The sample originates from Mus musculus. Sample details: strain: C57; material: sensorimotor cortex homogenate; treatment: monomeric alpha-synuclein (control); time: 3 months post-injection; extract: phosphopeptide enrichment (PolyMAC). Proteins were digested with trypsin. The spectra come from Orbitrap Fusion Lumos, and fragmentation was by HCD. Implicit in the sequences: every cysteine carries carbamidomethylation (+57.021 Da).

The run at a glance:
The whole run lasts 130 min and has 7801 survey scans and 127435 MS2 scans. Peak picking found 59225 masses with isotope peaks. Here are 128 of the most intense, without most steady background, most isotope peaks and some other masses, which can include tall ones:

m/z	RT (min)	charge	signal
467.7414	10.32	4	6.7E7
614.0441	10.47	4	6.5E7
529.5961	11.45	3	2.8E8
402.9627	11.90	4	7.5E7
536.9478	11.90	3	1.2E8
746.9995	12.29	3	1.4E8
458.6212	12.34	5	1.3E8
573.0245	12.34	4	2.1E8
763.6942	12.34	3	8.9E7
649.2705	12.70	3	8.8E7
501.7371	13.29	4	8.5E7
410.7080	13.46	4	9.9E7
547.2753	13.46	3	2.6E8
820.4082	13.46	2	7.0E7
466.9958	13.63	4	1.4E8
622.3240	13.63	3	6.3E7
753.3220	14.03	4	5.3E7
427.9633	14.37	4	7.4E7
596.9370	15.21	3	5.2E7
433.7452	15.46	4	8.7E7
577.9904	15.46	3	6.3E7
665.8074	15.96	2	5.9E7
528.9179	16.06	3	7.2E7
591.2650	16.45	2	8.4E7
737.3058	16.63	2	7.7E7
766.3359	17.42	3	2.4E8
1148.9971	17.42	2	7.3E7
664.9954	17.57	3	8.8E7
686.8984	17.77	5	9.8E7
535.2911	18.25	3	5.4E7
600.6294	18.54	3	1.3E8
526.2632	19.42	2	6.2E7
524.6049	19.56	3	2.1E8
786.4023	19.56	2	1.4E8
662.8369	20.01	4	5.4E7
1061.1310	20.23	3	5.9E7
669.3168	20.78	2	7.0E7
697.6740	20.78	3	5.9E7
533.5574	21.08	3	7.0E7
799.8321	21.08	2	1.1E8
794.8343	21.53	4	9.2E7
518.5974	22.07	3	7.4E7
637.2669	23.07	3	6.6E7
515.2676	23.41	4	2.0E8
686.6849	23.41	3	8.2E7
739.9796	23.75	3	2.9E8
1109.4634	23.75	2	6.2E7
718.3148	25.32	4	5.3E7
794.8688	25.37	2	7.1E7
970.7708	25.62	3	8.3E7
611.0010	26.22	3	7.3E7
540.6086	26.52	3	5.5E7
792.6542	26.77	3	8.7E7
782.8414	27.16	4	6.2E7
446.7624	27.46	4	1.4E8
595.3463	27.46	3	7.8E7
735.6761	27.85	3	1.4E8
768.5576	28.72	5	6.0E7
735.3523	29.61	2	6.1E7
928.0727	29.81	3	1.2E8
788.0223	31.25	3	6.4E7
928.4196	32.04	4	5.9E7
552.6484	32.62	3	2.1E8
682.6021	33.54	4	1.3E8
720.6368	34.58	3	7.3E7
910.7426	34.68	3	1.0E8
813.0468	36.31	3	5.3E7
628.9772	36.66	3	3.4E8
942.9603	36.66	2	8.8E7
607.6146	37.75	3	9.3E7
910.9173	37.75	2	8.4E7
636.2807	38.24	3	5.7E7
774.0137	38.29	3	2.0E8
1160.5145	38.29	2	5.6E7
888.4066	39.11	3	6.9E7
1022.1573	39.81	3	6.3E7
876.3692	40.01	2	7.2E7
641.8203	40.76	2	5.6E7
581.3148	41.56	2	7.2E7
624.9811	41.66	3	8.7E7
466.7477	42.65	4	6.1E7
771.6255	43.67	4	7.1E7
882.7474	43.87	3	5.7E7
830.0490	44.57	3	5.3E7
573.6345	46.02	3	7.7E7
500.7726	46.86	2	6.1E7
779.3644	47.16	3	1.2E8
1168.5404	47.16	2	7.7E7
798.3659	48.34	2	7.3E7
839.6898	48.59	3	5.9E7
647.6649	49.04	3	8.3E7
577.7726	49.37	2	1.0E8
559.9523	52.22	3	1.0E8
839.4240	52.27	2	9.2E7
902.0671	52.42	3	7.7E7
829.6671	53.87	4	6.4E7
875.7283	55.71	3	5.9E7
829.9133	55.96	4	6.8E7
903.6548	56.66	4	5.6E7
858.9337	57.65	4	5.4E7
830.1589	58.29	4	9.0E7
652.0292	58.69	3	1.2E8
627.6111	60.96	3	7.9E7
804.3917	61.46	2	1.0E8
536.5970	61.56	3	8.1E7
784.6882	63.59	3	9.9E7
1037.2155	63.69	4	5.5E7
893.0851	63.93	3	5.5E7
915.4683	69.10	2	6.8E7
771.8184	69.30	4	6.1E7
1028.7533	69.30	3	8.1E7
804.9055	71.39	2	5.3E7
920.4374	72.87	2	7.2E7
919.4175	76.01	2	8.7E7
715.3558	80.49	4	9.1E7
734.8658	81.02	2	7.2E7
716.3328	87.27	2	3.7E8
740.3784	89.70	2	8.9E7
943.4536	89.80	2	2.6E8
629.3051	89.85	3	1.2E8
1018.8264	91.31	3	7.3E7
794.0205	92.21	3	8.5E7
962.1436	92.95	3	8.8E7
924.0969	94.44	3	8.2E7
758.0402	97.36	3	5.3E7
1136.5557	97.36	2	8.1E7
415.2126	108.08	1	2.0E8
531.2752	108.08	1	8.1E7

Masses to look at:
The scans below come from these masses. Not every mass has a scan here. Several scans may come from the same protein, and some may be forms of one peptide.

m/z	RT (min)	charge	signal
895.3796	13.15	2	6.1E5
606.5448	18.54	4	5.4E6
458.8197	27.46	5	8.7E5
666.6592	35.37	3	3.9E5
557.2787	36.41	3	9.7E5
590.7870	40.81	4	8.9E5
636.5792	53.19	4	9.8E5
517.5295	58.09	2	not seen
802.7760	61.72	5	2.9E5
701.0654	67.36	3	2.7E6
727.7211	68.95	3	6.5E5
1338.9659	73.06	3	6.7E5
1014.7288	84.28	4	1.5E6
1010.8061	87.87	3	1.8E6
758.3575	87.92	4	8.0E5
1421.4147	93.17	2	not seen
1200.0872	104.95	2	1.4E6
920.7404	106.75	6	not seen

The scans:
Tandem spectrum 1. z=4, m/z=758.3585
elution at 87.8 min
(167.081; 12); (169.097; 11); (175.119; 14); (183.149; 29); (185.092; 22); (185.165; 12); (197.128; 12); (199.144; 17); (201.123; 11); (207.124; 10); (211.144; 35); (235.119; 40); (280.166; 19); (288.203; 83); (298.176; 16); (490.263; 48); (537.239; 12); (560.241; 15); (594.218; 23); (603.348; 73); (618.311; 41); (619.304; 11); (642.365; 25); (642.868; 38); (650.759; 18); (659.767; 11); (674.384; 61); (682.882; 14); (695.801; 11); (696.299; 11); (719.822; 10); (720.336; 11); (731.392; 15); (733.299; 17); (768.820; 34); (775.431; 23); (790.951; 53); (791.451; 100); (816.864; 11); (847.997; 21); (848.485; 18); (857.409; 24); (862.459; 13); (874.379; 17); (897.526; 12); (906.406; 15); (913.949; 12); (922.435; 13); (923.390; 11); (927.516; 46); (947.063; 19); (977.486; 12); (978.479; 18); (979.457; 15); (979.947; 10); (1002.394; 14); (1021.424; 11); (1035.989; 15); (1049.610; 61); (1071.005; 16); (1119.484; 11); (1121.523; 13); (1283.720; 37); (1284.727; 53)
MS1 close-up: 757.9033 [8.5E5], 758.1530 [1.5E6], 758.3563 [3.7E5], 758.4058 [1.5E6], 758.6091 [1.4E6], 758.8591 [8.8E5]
Ion assignments:
ion	m/z
y1 +R	175.119
y2 +L	288.203
y4 +SD	490.263
y5 +L	603.348
y6 +A	674.384
y7 +T	775.431
y8 +S	862.459
y9 +D	977.486
b2 +LP	211.144
b15(2+)	906.406
b15-H3PO4(2+)	857.409
b16-H3PO4(2+)	913.949
b17-H3PO4(2+)	978.479
b18-H3PO4(2+)	1035.989
b19-H2O(2+)	1119.484
a2	183.149
Proposed sequence: LPLPDDHDLS(ph)DRELDLEDSTALSDLR (90%)
From: a variant or close relative of Nesprin-1 (Syne1, Q6ZWR6)

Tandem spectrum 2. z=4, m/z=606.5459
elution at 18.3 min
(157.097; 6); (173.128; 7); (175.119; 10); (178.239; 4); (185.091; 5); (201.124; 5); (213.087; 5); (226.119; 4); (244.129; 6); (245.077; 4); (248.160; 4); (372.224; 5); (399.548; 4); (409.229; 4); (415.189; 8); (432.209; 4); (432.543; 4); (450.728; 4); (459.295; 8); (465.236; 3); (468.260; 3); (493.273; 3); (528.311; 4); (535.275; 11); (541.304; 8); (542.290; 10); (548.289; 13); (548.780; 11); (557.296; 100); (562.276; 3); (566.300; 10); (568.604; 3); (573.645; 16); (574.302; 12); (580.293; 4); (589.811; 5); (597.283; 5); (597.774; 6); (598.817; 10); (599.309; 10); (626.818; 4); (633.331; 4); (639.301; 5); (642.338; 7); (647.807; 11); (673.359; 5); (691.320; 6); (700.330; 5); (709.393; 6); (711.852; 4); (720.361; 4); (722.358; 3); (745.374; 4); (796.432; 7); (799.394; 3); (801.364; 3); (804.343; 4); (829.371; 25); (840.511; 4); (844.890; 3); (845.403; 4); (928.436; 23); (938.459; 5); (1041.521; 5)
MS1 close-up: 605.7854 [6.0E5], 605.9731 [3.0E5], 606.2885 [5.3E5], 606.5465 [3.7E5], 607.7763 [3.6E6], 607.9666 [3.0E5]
Ion assignments:
ion	m/z
y2 +TK	248.160
b3(2+) +(pyro)-QEK	185.091
b8	928.436
b9 +L	1041.521
y8-H2O(2+)	432.209
b4-NH3	465.236
a2	213.087
Proposed sequence: (pyro)-QEKIEVMSLGRCQDNTTTTTK (60%)
From: Tomoregulin-2 (Tmeff2, Q9QYM9), if the peptide is right

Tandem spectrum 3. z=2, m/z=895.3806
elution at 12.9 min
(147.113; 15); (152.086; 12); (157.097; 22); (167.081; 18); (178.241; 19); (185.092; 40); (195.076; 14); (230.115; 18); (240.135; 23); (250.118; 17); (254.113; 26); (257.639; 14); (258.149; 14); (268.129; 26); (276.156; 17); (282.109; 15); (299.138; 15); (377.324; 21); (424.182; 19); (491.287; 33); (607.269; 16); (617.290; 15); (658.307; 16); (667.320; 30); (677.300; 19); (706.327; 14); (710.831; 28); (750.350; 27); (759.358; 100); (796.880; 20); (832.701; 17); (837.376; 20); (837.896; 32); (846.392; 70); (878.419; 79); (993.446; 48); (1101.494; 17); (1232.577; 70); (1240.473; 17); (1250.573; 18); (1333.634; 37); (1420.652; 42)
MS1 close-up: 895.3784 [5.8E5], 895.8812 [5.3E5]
Ion assignments:
ion	m/z
y1 +K	147.113
y2 +E	276.156
y4 +SK	491.287
y8	878.419
y9 +D	993.446
y2-H2O	258.149
y12-H3PO4	1232.577
y13-H3PO4	1333.634
y13-H3PO4(2+)	667.320
y14-H3PO4	1420.652
y14-H3PO4(2+)	710.831
y15-H3PO4(2+)	759.358
b3-H2O	254.113
precursor-H3PO4(2+)	846.392
internal SP-CO	157.097
internal SP-H2O	167.081
internal SP	185.092
Proposed sequence: SSPSTGS(ph)LDSGNESKEK (65%); or SSPST(ph)GSLDSGNESKEK (30%)
From: Arf-GAP with coiled-coil, ANK repeat and PH domain-containing protein 2 (Acap2, Q6ZQK5)

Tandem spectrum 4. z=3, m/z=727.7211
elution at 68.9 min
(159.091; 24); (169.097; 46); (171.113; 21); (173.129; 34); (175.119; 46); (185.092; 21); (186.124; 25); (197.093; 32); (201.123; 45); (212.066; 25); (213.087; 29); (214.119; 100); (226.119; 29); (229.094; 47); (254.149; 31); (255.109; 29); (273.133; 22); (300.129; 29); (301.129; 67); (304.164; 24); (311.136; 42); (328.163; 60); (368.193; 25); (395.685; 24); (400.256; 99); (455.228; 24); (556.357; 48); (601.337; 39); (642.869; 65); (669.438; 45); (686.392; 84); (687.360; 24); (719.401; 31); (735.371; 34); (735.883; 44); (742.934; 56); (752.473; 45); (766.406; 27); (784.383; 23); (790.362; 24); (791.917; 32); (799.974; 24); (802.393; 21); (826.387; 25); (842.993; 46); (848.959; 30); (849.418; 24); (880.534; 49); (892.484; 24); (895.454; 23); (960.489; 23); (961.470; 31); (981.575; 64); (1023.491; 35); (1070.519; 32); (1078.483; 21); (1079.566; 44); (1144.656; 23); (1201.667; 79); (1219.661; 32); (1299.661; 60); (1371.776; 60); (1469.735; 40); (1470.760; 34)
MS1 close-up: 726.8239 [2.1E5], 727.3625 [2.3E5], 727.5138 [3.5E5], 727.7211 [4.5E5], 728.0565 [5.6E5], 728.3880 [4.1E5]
Ion assignments:
ion	m/z
y4	400.256
y5 +R	556.357
y6 +L	669.438
y9 +TQT(ph)	1079.566
y11 +GY	1299.661
y13 +GL	1469.735
y13(2+)	735.371
y14(2+) +I	791.917
b2 +VN	214.119
b3 +N	328.163
y7-H3PO4	752.473
y8-H3PO4	880.534
y8-H2O	960.489
y8-NH3	961.470
y9-H3PO4	981.575
y10-H3PO4	1144.656
y11-H3PO4	1201.667
y11-H3PO4(2+)	601.337
y13-H3PO4	1371.776
y13-H3PO4(2+)	686.392
y14-H3PO4(2+)	742.934
y16-H3PO4(2+)	842.993
b2-NH3	197.093
b3-NH3	311.136
a2	186.124
internal IG	171.113
internal SL-CO	173.129
internal SL	201.123
internal NN	229.094
internal PGV	254.149
internal NNA	300.129
Proposed sequence: VNNASLIGLGYTQT(ph)LRPGVK (98%)
From: Non-selective voltage-gated ion channel VDAC3 (Vdac3, Q60931)

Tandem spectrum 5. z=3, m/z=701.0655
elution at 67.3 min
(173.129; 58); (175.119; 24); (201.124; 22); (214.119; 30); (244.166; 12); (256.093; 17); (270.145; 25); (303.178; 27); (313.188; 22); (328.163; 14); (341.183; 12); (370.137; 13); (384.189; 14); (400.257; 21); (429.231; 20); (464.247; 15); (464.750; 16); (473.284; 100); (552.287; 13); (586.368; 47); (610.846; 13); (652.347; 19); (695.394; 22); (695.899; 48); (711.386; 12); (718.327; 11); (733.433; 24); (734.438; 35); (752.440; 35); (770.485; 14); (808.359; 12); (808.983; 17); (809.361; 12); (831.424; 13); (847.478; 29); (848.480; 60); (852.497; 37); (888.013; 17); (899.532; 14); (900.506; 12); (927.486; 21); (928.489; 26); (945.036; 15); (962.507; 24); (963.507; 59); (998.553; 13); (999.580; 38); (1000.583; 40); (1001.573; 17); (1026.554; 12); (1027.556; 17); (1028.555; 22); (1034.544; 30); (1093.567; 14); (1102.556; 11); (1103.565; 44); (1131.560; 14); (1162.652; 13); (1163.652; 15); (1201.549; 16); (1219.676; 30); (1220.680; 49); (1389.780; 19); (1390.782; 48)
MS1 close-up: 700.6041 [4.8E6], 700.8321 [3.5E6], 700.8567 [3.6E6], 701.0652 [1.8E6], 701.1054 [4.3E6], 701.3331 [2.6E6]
Against scan 4, the neutral mass is about 79.97 Da lighter. Recurring here: that scan's b2, b3 and y4. Moved by the same mass, divided by the ion's charge: that scan's y9 to 999.580, y11 to 1219.676, y13 to 1389.780, y13(2+) to 695.394.
Ion assignments:
ion	m/z
y4	400.257
y7 +TLR	770.485
y9 +TQ	999.580
y10 +Y	1162.652
y11 +G	1219.676
y13 +GL	1389.780
y13(2+)	695.394
y19(2+)	1001.573
b2 +VN	214.119
b3 +N	328.163
b18(2+)	928.489
y9 isotope	1000.583
y10 isotope	1163.652
Proposed sequence: VNNASLIGLGYTQTLRPGVK (99%)
From: Non-selective voltage-gated ion channel VDAC3 (Vdac3, Q60931)

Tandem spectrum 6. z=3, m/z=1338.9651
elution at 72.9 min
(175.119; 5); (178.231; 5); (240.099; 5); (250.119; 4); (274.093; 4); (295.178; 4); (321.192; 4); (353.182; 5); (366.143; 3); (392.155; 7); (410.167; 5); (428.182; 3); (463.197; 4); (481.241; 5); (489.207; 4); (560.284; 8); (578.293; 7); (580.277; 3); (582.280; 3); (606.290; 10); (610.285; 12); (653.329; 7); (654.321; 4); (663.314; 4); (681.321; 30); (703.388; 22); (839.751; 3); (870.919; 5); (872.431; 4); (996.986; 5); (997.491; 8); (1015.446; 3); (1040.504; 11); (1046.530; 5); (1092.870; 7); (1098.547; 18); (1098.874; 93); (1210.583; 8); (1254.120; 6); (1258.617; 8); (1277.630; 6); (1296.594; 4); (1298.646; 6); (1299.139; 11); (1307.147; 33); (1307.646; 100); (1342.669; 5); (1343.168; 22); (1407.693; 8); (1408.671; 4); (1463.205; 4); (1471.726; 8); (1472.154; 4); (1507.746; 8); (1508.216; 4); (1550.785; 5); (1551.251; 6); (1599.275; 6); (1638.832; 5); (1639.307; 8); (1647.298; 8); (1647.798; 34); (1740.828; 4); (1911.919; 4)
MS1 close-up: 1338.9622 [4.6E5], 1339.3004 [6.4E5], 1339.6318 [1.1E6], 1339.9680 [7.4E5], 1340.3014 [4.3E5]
Ion assignments:
ion	m/z
y1 +R	175.119
y6	703.388
y19(2+)	996.986
y20(2+) +S	1040.504
y24(2+)	1258.617
y25(2+) +P	1307.147
y26(2+) +A	1342.669
y32(2+)	1647.298
b2-H2O	240.099
b4-H3PO4	428.182
y19(2+) isotope	997.491
y25(2+) isotope	1307.646
Proposed sequence: EQTS(ph)PVPPSAQEAPPPLESPRPPGPPATSGCDLAGTWR (50%); or EQT(ph)SPVPPSAQEAPPPLESPRPPGPPATSGCDLAGTWR (5%)
From: Serine/threonine-protein kinase DCLK2 (Dclk2, Q6PGN3), if the peptide is right

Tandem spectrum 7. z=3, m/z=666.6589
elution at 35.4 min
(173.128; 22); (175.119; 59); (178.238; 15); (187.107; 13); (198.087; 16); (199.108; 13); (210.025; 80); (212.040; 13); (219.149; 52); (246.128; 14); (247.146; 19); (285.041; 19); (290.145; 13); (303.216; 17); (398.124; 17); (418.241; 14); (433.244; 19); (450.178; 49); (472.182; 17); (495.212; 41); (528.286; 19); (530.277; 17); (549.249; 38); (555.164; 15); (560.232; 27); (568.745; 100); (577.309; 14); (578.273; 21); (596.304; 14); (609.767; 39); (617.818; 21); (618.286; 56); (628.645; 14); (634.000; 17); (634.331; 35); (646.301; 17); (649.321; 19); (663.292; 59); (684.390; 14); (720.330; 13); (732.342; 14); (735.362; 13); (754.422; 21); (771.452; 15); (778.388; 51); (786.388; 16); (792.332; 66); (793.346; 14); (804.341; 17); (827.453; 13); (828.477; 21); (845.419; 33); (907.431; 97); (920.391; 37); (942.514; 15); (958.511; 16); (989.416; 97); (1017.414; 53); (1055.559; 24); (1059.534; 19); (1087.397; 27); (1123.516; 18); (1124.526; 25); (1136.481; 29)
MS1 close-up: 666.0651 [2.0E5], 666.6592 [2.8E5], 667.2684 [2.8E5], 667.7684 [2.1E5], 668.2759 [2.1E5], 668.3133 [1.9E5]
Ion assignments:
ion	m/z
y4	433.244
y7 +AHI	754.422
y9 +GF	958.511
y10 +P	1055.559
y10(2+)	528.286
b5	577.309
b10(2+)	549.249
b8-H3PO4	845.419
precursor-H3PO4(3+)	634.000
precursor-H3PO4(3+) isotope	634.331
Proposed sequence: LPTHQAQS(ph)PGFAHITGQK (90%)
From: Double zinc ribbon and ankyrin repeat-containing protein 1 (Dzank1, Q8C008)

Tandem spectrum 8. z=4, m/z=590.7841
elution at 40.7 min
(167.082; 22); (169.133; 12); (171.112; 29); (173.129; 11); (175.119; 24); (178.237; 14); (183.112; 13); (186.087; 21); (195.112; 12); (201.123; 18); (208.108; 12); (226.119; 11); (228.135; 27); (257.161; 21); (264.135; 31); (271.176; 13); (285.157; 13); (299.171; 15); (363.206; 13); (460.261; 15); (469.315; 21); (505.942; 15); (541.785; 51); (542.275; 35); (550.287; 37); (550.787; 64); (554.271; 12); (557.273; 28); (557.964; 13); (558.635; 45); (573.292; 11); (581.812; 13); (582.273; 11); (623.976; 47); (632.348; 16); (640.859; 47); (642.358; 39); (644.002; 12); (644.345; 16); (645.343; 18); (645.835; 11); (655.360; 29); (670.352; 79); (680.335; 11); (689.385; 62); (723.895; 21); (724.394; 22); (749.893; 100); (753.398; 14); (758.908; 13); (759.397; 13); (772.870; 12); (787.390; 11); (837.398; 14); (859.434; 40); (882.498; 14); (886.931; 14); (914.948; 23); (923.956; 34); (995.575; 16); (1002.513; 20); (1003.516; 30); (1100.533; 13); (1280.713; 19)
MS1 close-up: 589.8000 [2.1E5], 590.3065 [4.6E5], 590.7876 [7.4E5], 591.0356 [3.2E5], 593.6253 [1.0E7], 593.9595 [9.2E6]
Ion assignments:
ion	m/z
y6	655.360
y8 +NL	882.498
y9 +L	995.575
y12 +PST	1280.713
y12(2+)	640.859
y13(2+) +P	689.385
y14(2+) +S(ph)	772.870
b2 +LG	171.112
b3 +G	228.135
b4 +A	299.171
y12-NH3(2+)	632.348
y14-H3PO4(2+)	723.895
a4	271.176
y14-H3PO4(2+) isotope	724.394
Proposed sequence: LGGAVEDSSS(ph)PPSTLNLSGAHRK (85%)
From: Caytaxin (Atcay, Q8BHE3)

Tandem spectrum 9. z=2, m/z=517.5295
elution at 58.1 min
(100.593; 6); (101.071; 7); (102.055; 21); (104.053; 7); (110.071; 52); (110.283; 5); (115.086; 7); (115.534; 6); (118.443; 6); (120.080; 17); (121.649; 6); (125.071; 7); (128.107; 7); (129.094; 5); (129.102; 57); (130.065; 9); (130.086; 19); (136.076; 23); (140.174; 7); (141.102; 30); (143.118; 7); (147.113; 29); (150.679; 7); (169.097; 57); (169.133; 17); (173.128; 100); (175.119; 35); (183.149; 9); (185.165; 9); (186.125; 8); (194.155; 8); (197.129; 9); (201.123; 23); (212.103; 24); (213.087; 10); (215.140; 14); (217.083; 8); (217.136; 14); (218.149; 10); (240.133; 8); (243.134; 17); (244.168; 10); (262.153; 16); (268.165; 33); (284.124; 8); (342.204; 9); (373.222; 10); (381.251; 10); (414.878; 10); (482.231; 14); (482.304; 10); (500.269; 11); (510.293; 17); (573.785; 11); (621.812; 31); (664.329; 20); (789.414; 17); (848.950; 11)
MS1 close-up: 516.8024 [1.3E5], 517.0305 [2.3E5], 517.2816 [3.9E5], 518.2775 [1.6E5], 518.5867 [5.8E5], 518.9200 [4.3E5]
Ion assignments: -
Proposed sequence: unidentified

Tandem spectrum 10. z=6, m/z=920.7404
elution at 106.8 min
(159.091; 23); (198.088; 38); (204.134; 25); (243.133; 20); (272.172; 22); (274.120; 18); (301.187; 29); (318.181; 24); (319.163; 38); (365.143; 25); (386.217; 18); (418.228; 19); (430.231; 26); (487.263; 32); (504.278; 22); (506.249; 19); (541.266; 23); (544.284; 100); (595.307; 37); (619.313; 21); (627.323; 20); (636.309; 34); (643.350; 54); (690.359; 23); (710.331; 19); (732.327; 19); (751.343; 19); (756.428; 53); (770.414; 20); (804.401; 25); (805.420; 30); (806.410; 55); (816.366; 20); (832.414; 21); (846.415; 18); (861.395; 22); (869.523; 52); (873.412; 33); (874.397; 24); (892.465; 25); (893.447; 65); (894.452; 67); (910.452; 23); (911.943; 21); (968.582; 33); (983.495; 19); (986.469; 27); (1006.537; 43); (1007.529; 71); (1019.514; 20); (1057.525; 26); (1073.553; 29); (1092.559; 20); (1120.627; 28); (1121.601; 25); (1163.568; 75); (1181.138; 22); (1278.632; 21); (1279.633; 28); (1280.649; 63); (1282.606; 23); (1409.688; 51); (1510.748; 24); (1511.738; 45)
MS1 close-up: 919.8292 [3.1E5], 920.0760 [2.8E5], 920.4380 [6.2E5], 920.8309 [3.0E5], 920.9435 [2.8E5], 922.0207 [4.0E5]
Ion assignments: -
Proposed sequence: unknown

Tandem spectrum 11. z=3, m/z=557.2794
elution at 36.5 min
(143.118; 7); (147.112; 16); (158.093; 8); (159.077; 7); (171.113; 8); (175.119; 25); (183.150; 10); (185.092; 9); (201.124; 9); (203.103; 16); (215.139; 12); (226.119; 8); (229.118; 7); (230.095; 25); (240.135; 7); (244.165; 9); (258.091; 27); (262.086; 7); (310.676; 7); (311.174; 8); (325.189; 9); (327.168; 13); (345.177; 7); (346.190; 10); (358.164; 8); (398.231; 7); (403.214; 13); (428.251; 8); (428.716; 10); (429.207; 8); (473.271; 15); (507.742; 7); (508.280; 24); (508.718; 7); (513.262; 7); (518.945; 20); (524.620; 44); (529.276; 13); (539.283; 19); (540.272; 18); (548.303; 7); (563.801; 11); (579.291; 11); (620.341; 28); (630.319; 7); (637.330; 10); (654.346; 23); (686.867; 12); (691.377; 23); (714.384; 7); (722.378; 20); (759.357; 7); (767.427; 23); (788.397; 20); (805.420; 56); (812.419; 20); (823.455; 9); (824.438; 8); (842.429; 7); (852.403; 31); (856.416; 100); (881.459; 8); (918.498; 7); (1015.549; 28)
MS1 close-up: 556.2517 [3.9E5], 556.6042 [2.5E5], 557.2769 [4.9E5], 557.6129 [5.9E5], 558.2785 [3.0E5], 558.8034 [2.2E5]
Ion assignments:
ion	m/z
y1 +K	147.112
b4	428.251
b6 +EP	654.346
b7 +L	767.427
b8 +N	881.459
y3-H3PO4	345.177
y4-H3PO4	473.271
y5-H3PO4	620.341
y5-H3PO4(2+)	310.676
y6-H3PO4	691.377
y6-H3PO4(2+)	346.190
y7-H3PO4	805.420
y7-H3PO4(2+)	403.214
y8-H3PO4	918.498
y9-H3PO4	1015.549
y9-H3PO4(2+)	508.280
y12-H3PO4(2+)	686.867
y13-H3PO4(2+)	722.378
b5-H2O	539.283
b5-NH3	540.272
precursor-H3PO4(3+)	524.620
internal AV-CO	143.118
internal AV	171.113
internal VE-CO	201.124
internal VE	229.118
internal PLN	325.189
Proposed sequence: KAVEEPLNAFKES(ph)K (99%)
From: Leukocyte surface antigen CD47 (Cd47, A0A2R8W6P0)

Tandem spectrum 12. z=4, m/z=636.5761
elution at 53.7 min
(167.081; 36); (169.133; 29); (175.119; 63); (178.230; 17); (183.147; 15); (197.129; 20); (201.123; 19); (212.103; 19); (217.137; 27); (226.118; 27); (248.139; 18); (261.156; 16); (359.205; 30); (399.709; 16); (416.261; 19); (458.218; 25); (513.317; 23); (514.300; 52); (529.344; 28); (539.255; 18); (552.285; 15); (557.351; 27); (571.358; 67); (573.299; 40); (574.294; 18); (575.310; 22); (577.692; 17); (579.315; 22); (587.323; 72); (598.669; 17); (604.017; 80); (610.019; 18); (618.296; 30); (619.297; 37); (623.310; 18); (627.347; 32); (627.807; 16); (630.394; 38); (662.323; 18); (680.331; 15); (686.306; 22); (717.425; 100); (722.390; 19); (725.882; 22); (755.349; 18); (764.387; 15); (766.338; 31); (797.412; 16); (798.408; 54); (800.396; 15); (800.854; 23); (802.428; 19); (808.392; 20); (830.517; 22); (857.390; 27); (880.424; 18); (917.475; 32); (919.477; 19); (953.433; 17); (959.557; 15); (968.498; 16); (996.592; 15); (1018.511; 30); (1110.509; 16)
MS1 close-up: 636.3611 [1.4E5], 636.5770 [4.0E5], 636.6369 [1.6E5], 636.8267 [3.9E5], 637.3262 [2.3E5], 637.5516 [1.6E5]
Ion assignments:
ion	m/z
y1 +R	175.119
y3 +QI	416.261
y4 +I	529.344
y5 +T	630.394
y6 +S	717.425
y7 +L	830.517
y8 +E	959.557
b16(2+)	857.390
b16-H3PO4(2+)	808.392
a2	183.147
Proposed sequence: IPNANVS(ph)GSHRGSVQELSTIQIR (55%); or IPNANVSGSHRGS(ph)VQELSTIQIR (20%); or IPNANVSGS(ph)HRGSVQELSTIQIR (10%)
From: A-type voltage-gated potassium channel KCND2 (Kcnd2, Q9Z0V2)

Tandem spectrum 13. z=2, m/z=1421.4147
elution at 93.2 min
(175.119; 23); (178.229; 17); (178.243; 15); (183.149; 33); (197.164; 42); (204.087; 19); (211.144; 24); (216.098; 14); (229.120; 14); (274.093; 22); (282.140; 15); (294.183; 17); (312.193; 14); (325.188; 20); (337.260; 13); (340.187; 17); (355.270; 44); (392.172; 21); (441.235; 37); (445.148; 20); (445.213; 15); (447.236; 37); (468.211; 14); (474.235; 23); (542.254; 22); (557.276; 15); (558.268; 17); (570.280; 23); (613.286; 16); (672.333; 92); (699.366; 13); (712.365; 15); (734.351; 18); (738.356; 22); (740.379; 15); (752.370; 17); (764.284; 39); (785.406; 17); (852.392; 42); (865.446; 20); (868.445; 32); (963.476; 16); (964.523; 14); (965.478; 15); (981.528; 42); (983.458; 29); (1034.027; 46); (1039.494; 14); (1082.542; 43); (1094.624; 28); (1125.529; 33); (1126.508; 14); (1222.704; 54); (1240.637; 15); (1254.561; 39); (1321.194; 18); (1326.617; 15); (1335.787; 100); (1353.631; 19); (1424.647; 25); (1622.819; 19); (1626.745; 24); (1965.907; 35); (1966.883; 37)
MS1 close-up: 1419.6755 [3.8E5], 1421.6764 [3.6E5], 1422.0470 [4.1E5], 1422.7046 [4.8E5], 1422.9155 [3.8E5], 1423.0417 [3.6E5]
Ion assignments: -
Proposed sequence: no confident match

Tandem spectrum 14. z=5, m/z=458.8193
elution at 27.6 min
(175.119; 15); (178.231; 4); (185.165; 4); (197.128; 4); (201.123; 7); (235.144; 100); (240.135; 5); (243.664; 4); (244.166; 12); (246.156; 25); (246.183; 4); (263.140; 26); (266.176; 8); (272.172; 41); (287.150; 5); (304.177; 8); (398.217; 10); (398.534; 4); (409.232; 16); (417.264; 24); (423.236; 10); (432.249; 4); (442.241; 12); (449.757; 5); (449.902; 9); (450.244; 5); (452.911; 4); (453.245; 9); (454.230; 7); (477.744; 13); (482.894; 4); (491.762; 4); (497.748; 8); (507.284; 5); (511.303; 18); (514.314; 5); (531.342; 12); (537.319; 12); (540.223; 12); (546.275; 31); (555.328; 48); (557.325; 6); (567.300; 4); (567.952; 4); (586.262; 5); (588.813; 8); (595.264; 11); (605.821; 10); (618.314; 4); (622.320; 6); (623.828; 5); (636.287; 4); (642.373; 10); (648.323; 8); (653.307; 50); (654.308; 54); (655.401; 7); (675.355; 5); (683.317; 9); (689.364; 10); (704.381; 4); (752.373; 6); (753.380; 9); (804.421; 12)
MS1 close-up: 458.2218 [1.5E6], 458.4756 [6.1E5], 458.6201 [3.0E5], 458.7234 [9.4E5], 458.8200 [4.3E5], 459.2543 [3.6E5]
Ion assignments:
ion	m/z
y1 +R	175.119
y4 +GKG	417.264
y5 +P	514.314
b4(2+)	235.144
b8(2+)	442.241
b11-H3PO4(2+)	605.821
Proposed sequence: QLARELGDFT(ph)PHDSEPGKGR (80%); or QLARELGDFTPHDS(ph)EPGKGR (5%)
From: PAX3- and PAX7-binding protein 1 (Paxbp1, P58501)

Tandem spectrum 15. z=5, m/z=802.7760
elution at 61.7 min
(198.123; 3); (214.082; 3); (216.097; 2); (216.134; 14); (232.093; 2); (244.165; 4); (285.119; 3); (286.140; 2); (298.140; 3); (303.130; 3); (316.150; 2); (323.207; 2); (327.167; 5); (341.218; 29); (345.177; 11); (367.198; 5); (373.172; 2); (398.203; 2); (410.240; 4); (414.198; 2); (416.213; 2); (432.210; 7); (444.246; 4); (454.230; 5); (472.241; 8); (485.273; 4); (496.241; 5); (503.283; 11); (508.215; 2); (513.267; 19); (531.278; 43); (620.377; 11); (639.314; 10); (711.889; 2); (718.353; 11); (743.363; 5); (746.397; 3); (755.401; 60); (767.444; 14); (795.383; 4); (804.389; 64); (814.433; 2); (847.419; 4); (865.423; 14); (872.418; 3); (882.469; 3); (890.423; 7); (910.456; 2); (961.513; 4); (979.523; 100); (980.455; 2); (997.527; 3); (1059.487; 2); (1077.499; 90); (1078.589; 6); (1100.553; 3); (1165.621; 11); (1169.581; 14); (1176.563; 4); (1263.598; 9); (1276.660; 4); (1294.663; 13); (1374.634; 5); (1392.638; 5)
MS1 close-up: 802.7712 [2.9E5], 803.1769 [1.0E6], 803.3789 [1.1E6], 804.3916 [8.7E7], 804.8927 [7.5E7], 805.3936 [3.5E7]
Ion assignments:
ion	m/z
y8	814.433
b3 +SGS	232.093
b4 +A	303.130
b5 +L	416.213
y10-NH3(2+)	513.267
b3-H2O	214.082
b4-H2O	285.119
b5-H2O	398.203
Proposed sequence: SGSALLQSQSSTEDPKDEPTELKQDS(ph)EDLATHSSALK (10%); or SGSALLQS(ph)QSSTEDPKDEPTELKQDSEDLATHSSALK (10%); or SGSALLQSQS(ph)STEDPKDEPTELKQDSEDLATHSSALK (10%); or SGSALLQSQSS(ph)TEDPKDEPTELKQDSEDLATHSSALK (10%)
From: E3 ubiquitin-protein ligase BRE1A (Rnf20, Q5DTM8), if the peptide is right

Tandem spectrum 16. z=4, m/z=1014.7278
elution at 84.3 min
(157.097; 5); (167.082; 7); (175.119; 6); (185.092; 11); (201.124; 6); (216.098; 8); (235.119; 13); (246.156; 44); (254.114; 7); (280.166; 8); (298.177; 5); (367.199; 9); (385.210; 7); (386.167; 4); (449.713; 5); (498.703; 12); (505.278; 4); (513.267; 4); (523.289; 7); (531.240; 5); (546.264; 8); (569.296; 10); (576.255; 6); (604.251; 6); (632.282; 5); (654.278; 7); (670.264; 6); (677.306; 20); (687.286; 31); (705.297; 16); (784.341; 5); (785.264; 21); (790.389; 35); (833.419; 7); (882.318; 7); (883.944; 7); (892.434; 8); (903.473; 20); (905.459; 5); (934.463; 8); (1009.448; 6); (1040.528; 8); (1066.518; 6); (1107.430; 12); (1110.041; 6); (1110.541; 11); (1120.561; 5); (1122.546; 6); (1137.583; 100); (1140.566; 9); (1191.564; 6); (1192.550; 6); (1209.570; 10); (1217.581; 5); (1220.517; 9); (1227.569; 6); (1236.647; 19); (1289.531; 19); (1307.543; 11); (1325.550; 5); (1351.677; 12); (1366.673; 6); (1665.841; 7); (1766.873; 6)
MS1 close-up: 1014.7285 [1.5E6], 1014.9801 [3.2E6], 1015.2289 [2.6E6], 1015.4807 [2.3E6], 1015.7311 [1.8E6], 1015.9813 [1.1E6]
Ion assignments:
ion	m/z
y1 +R	175.119
y2 +A	246.156
y5 +QGD	546.264
y6 +M	677.306
y7 +I	790.389
y8 +I	903.473
y9 +H	1040.528
y10 +P	1137.583
y10(2+)	569.296
y11 +V	1236.647
y12 +D	1351.677
y16	1665.841
y16(2+)	833.419
y17 +T	1766.873
y17(2+)	883.944
y18(2+) +T	934.463
y20(2+) +TY	1066.518
y21(2+) +S	1110.041
y23(2+) +SQ	1217.581
b12	1325.550
y10-NH3	1120.561
b6-H3PO4	604.251
b7-H3PO4	705.297
b7-H2O	785.264
b8-H2O	882.318
b10-H2O	1107.430
b11-H2O	1220.517
b12-H3PO4	1227.569
b12-H2O	1307.543
b12-H2O(2+)	654.278
internal SP-CO	157.097
internal SP-H2O	167.082
internal SP	185.092
internal LS	201.124
internal SQ	216.098
internal PH	235.119
internal LSP-H2O	280.166
internal LSP	298.177
internal LSPS	385.210
internal PSLSQ	513.267
internal PPQLS	523.289
y21(2+) isotope	1110.541
Proposed sequence: EPS(ph)GNHTPPQLSPSLSQSTYTTGGSLDVPHIIMQGDAR (75%); or EPSGNHT(ph)PPQLSPSLSQSTYTTGGSLDVPHIIMQGDAR (20%)
From: Ankyrin repeat and sterile alpha motif domain-containing protein 1B (Anks1b, Q8BIZ1)

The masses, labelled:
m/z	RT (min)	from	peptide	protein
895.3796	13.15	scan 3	SSPSTGS(ph)LDSGNESKEK (site uncertain)	Acap2
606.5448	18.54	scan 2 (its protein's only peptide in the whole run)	(pyro)-QEKIEVMSLGRCQDNTTTTTK (uncertain)	Tmeff2, if the peptide is right (rests on one peptide)
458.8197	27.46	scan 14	QLARELGDFT(ph)PHDSEPGKGR (site uncertain)	Paxbp1
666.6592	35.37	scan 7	LPTHQAQS(ph)PGFAHITGQK	Dzank1
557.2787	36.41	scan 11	KAVEEPLNAFKES(ph)K	Cd47
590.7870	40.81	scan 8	LGGAVEDSSS(ph)PPSTLNLSGAHRK	Atcay
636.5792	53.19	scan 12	IPNANVS(ph)GSHRGSVQELSTIQIR (site uncertain)	Kcnd2
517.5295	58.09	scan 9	unknown	-
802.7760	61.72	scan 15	SGSALLQSQSSTEDPKDEPTELKQDS(ph)EDLATHSSALK (only a guess)	Rnf20, if the peptide is right
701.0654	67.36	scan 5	VNNASLIGLGYTQTLRPGVK	Vdac3
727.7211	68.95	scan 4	VNNASLIGLGYTQT(ph)LRPGVK	Vdac3
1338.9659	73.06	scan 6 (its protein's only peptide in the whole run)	EQTS(ph)PVPPSAQEAPPPLESPRPPGPPATSGCDLAGTWR (uncertain)	Dclk2, if the peptide is right (rests on one peptide)
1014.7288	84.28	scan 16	EPS(ph)GNHTPPQLSPSLSQSTYTTGGSLDVPHIIMQGDAR (site uncertain)	Anks1b
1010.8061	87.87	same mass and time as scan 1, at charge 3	LPLPDDHDLS(ph)DRELDLEDSTALSDLR	a variant or close relative of Syne1
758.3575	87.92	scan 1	LPLPDDHDLS(ph)DRELDLEDSTALSDLR	a variant or close relative of Syne1
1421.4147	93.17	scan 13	unknown	-
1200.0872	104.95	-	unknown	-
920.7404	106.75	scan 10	unknown	-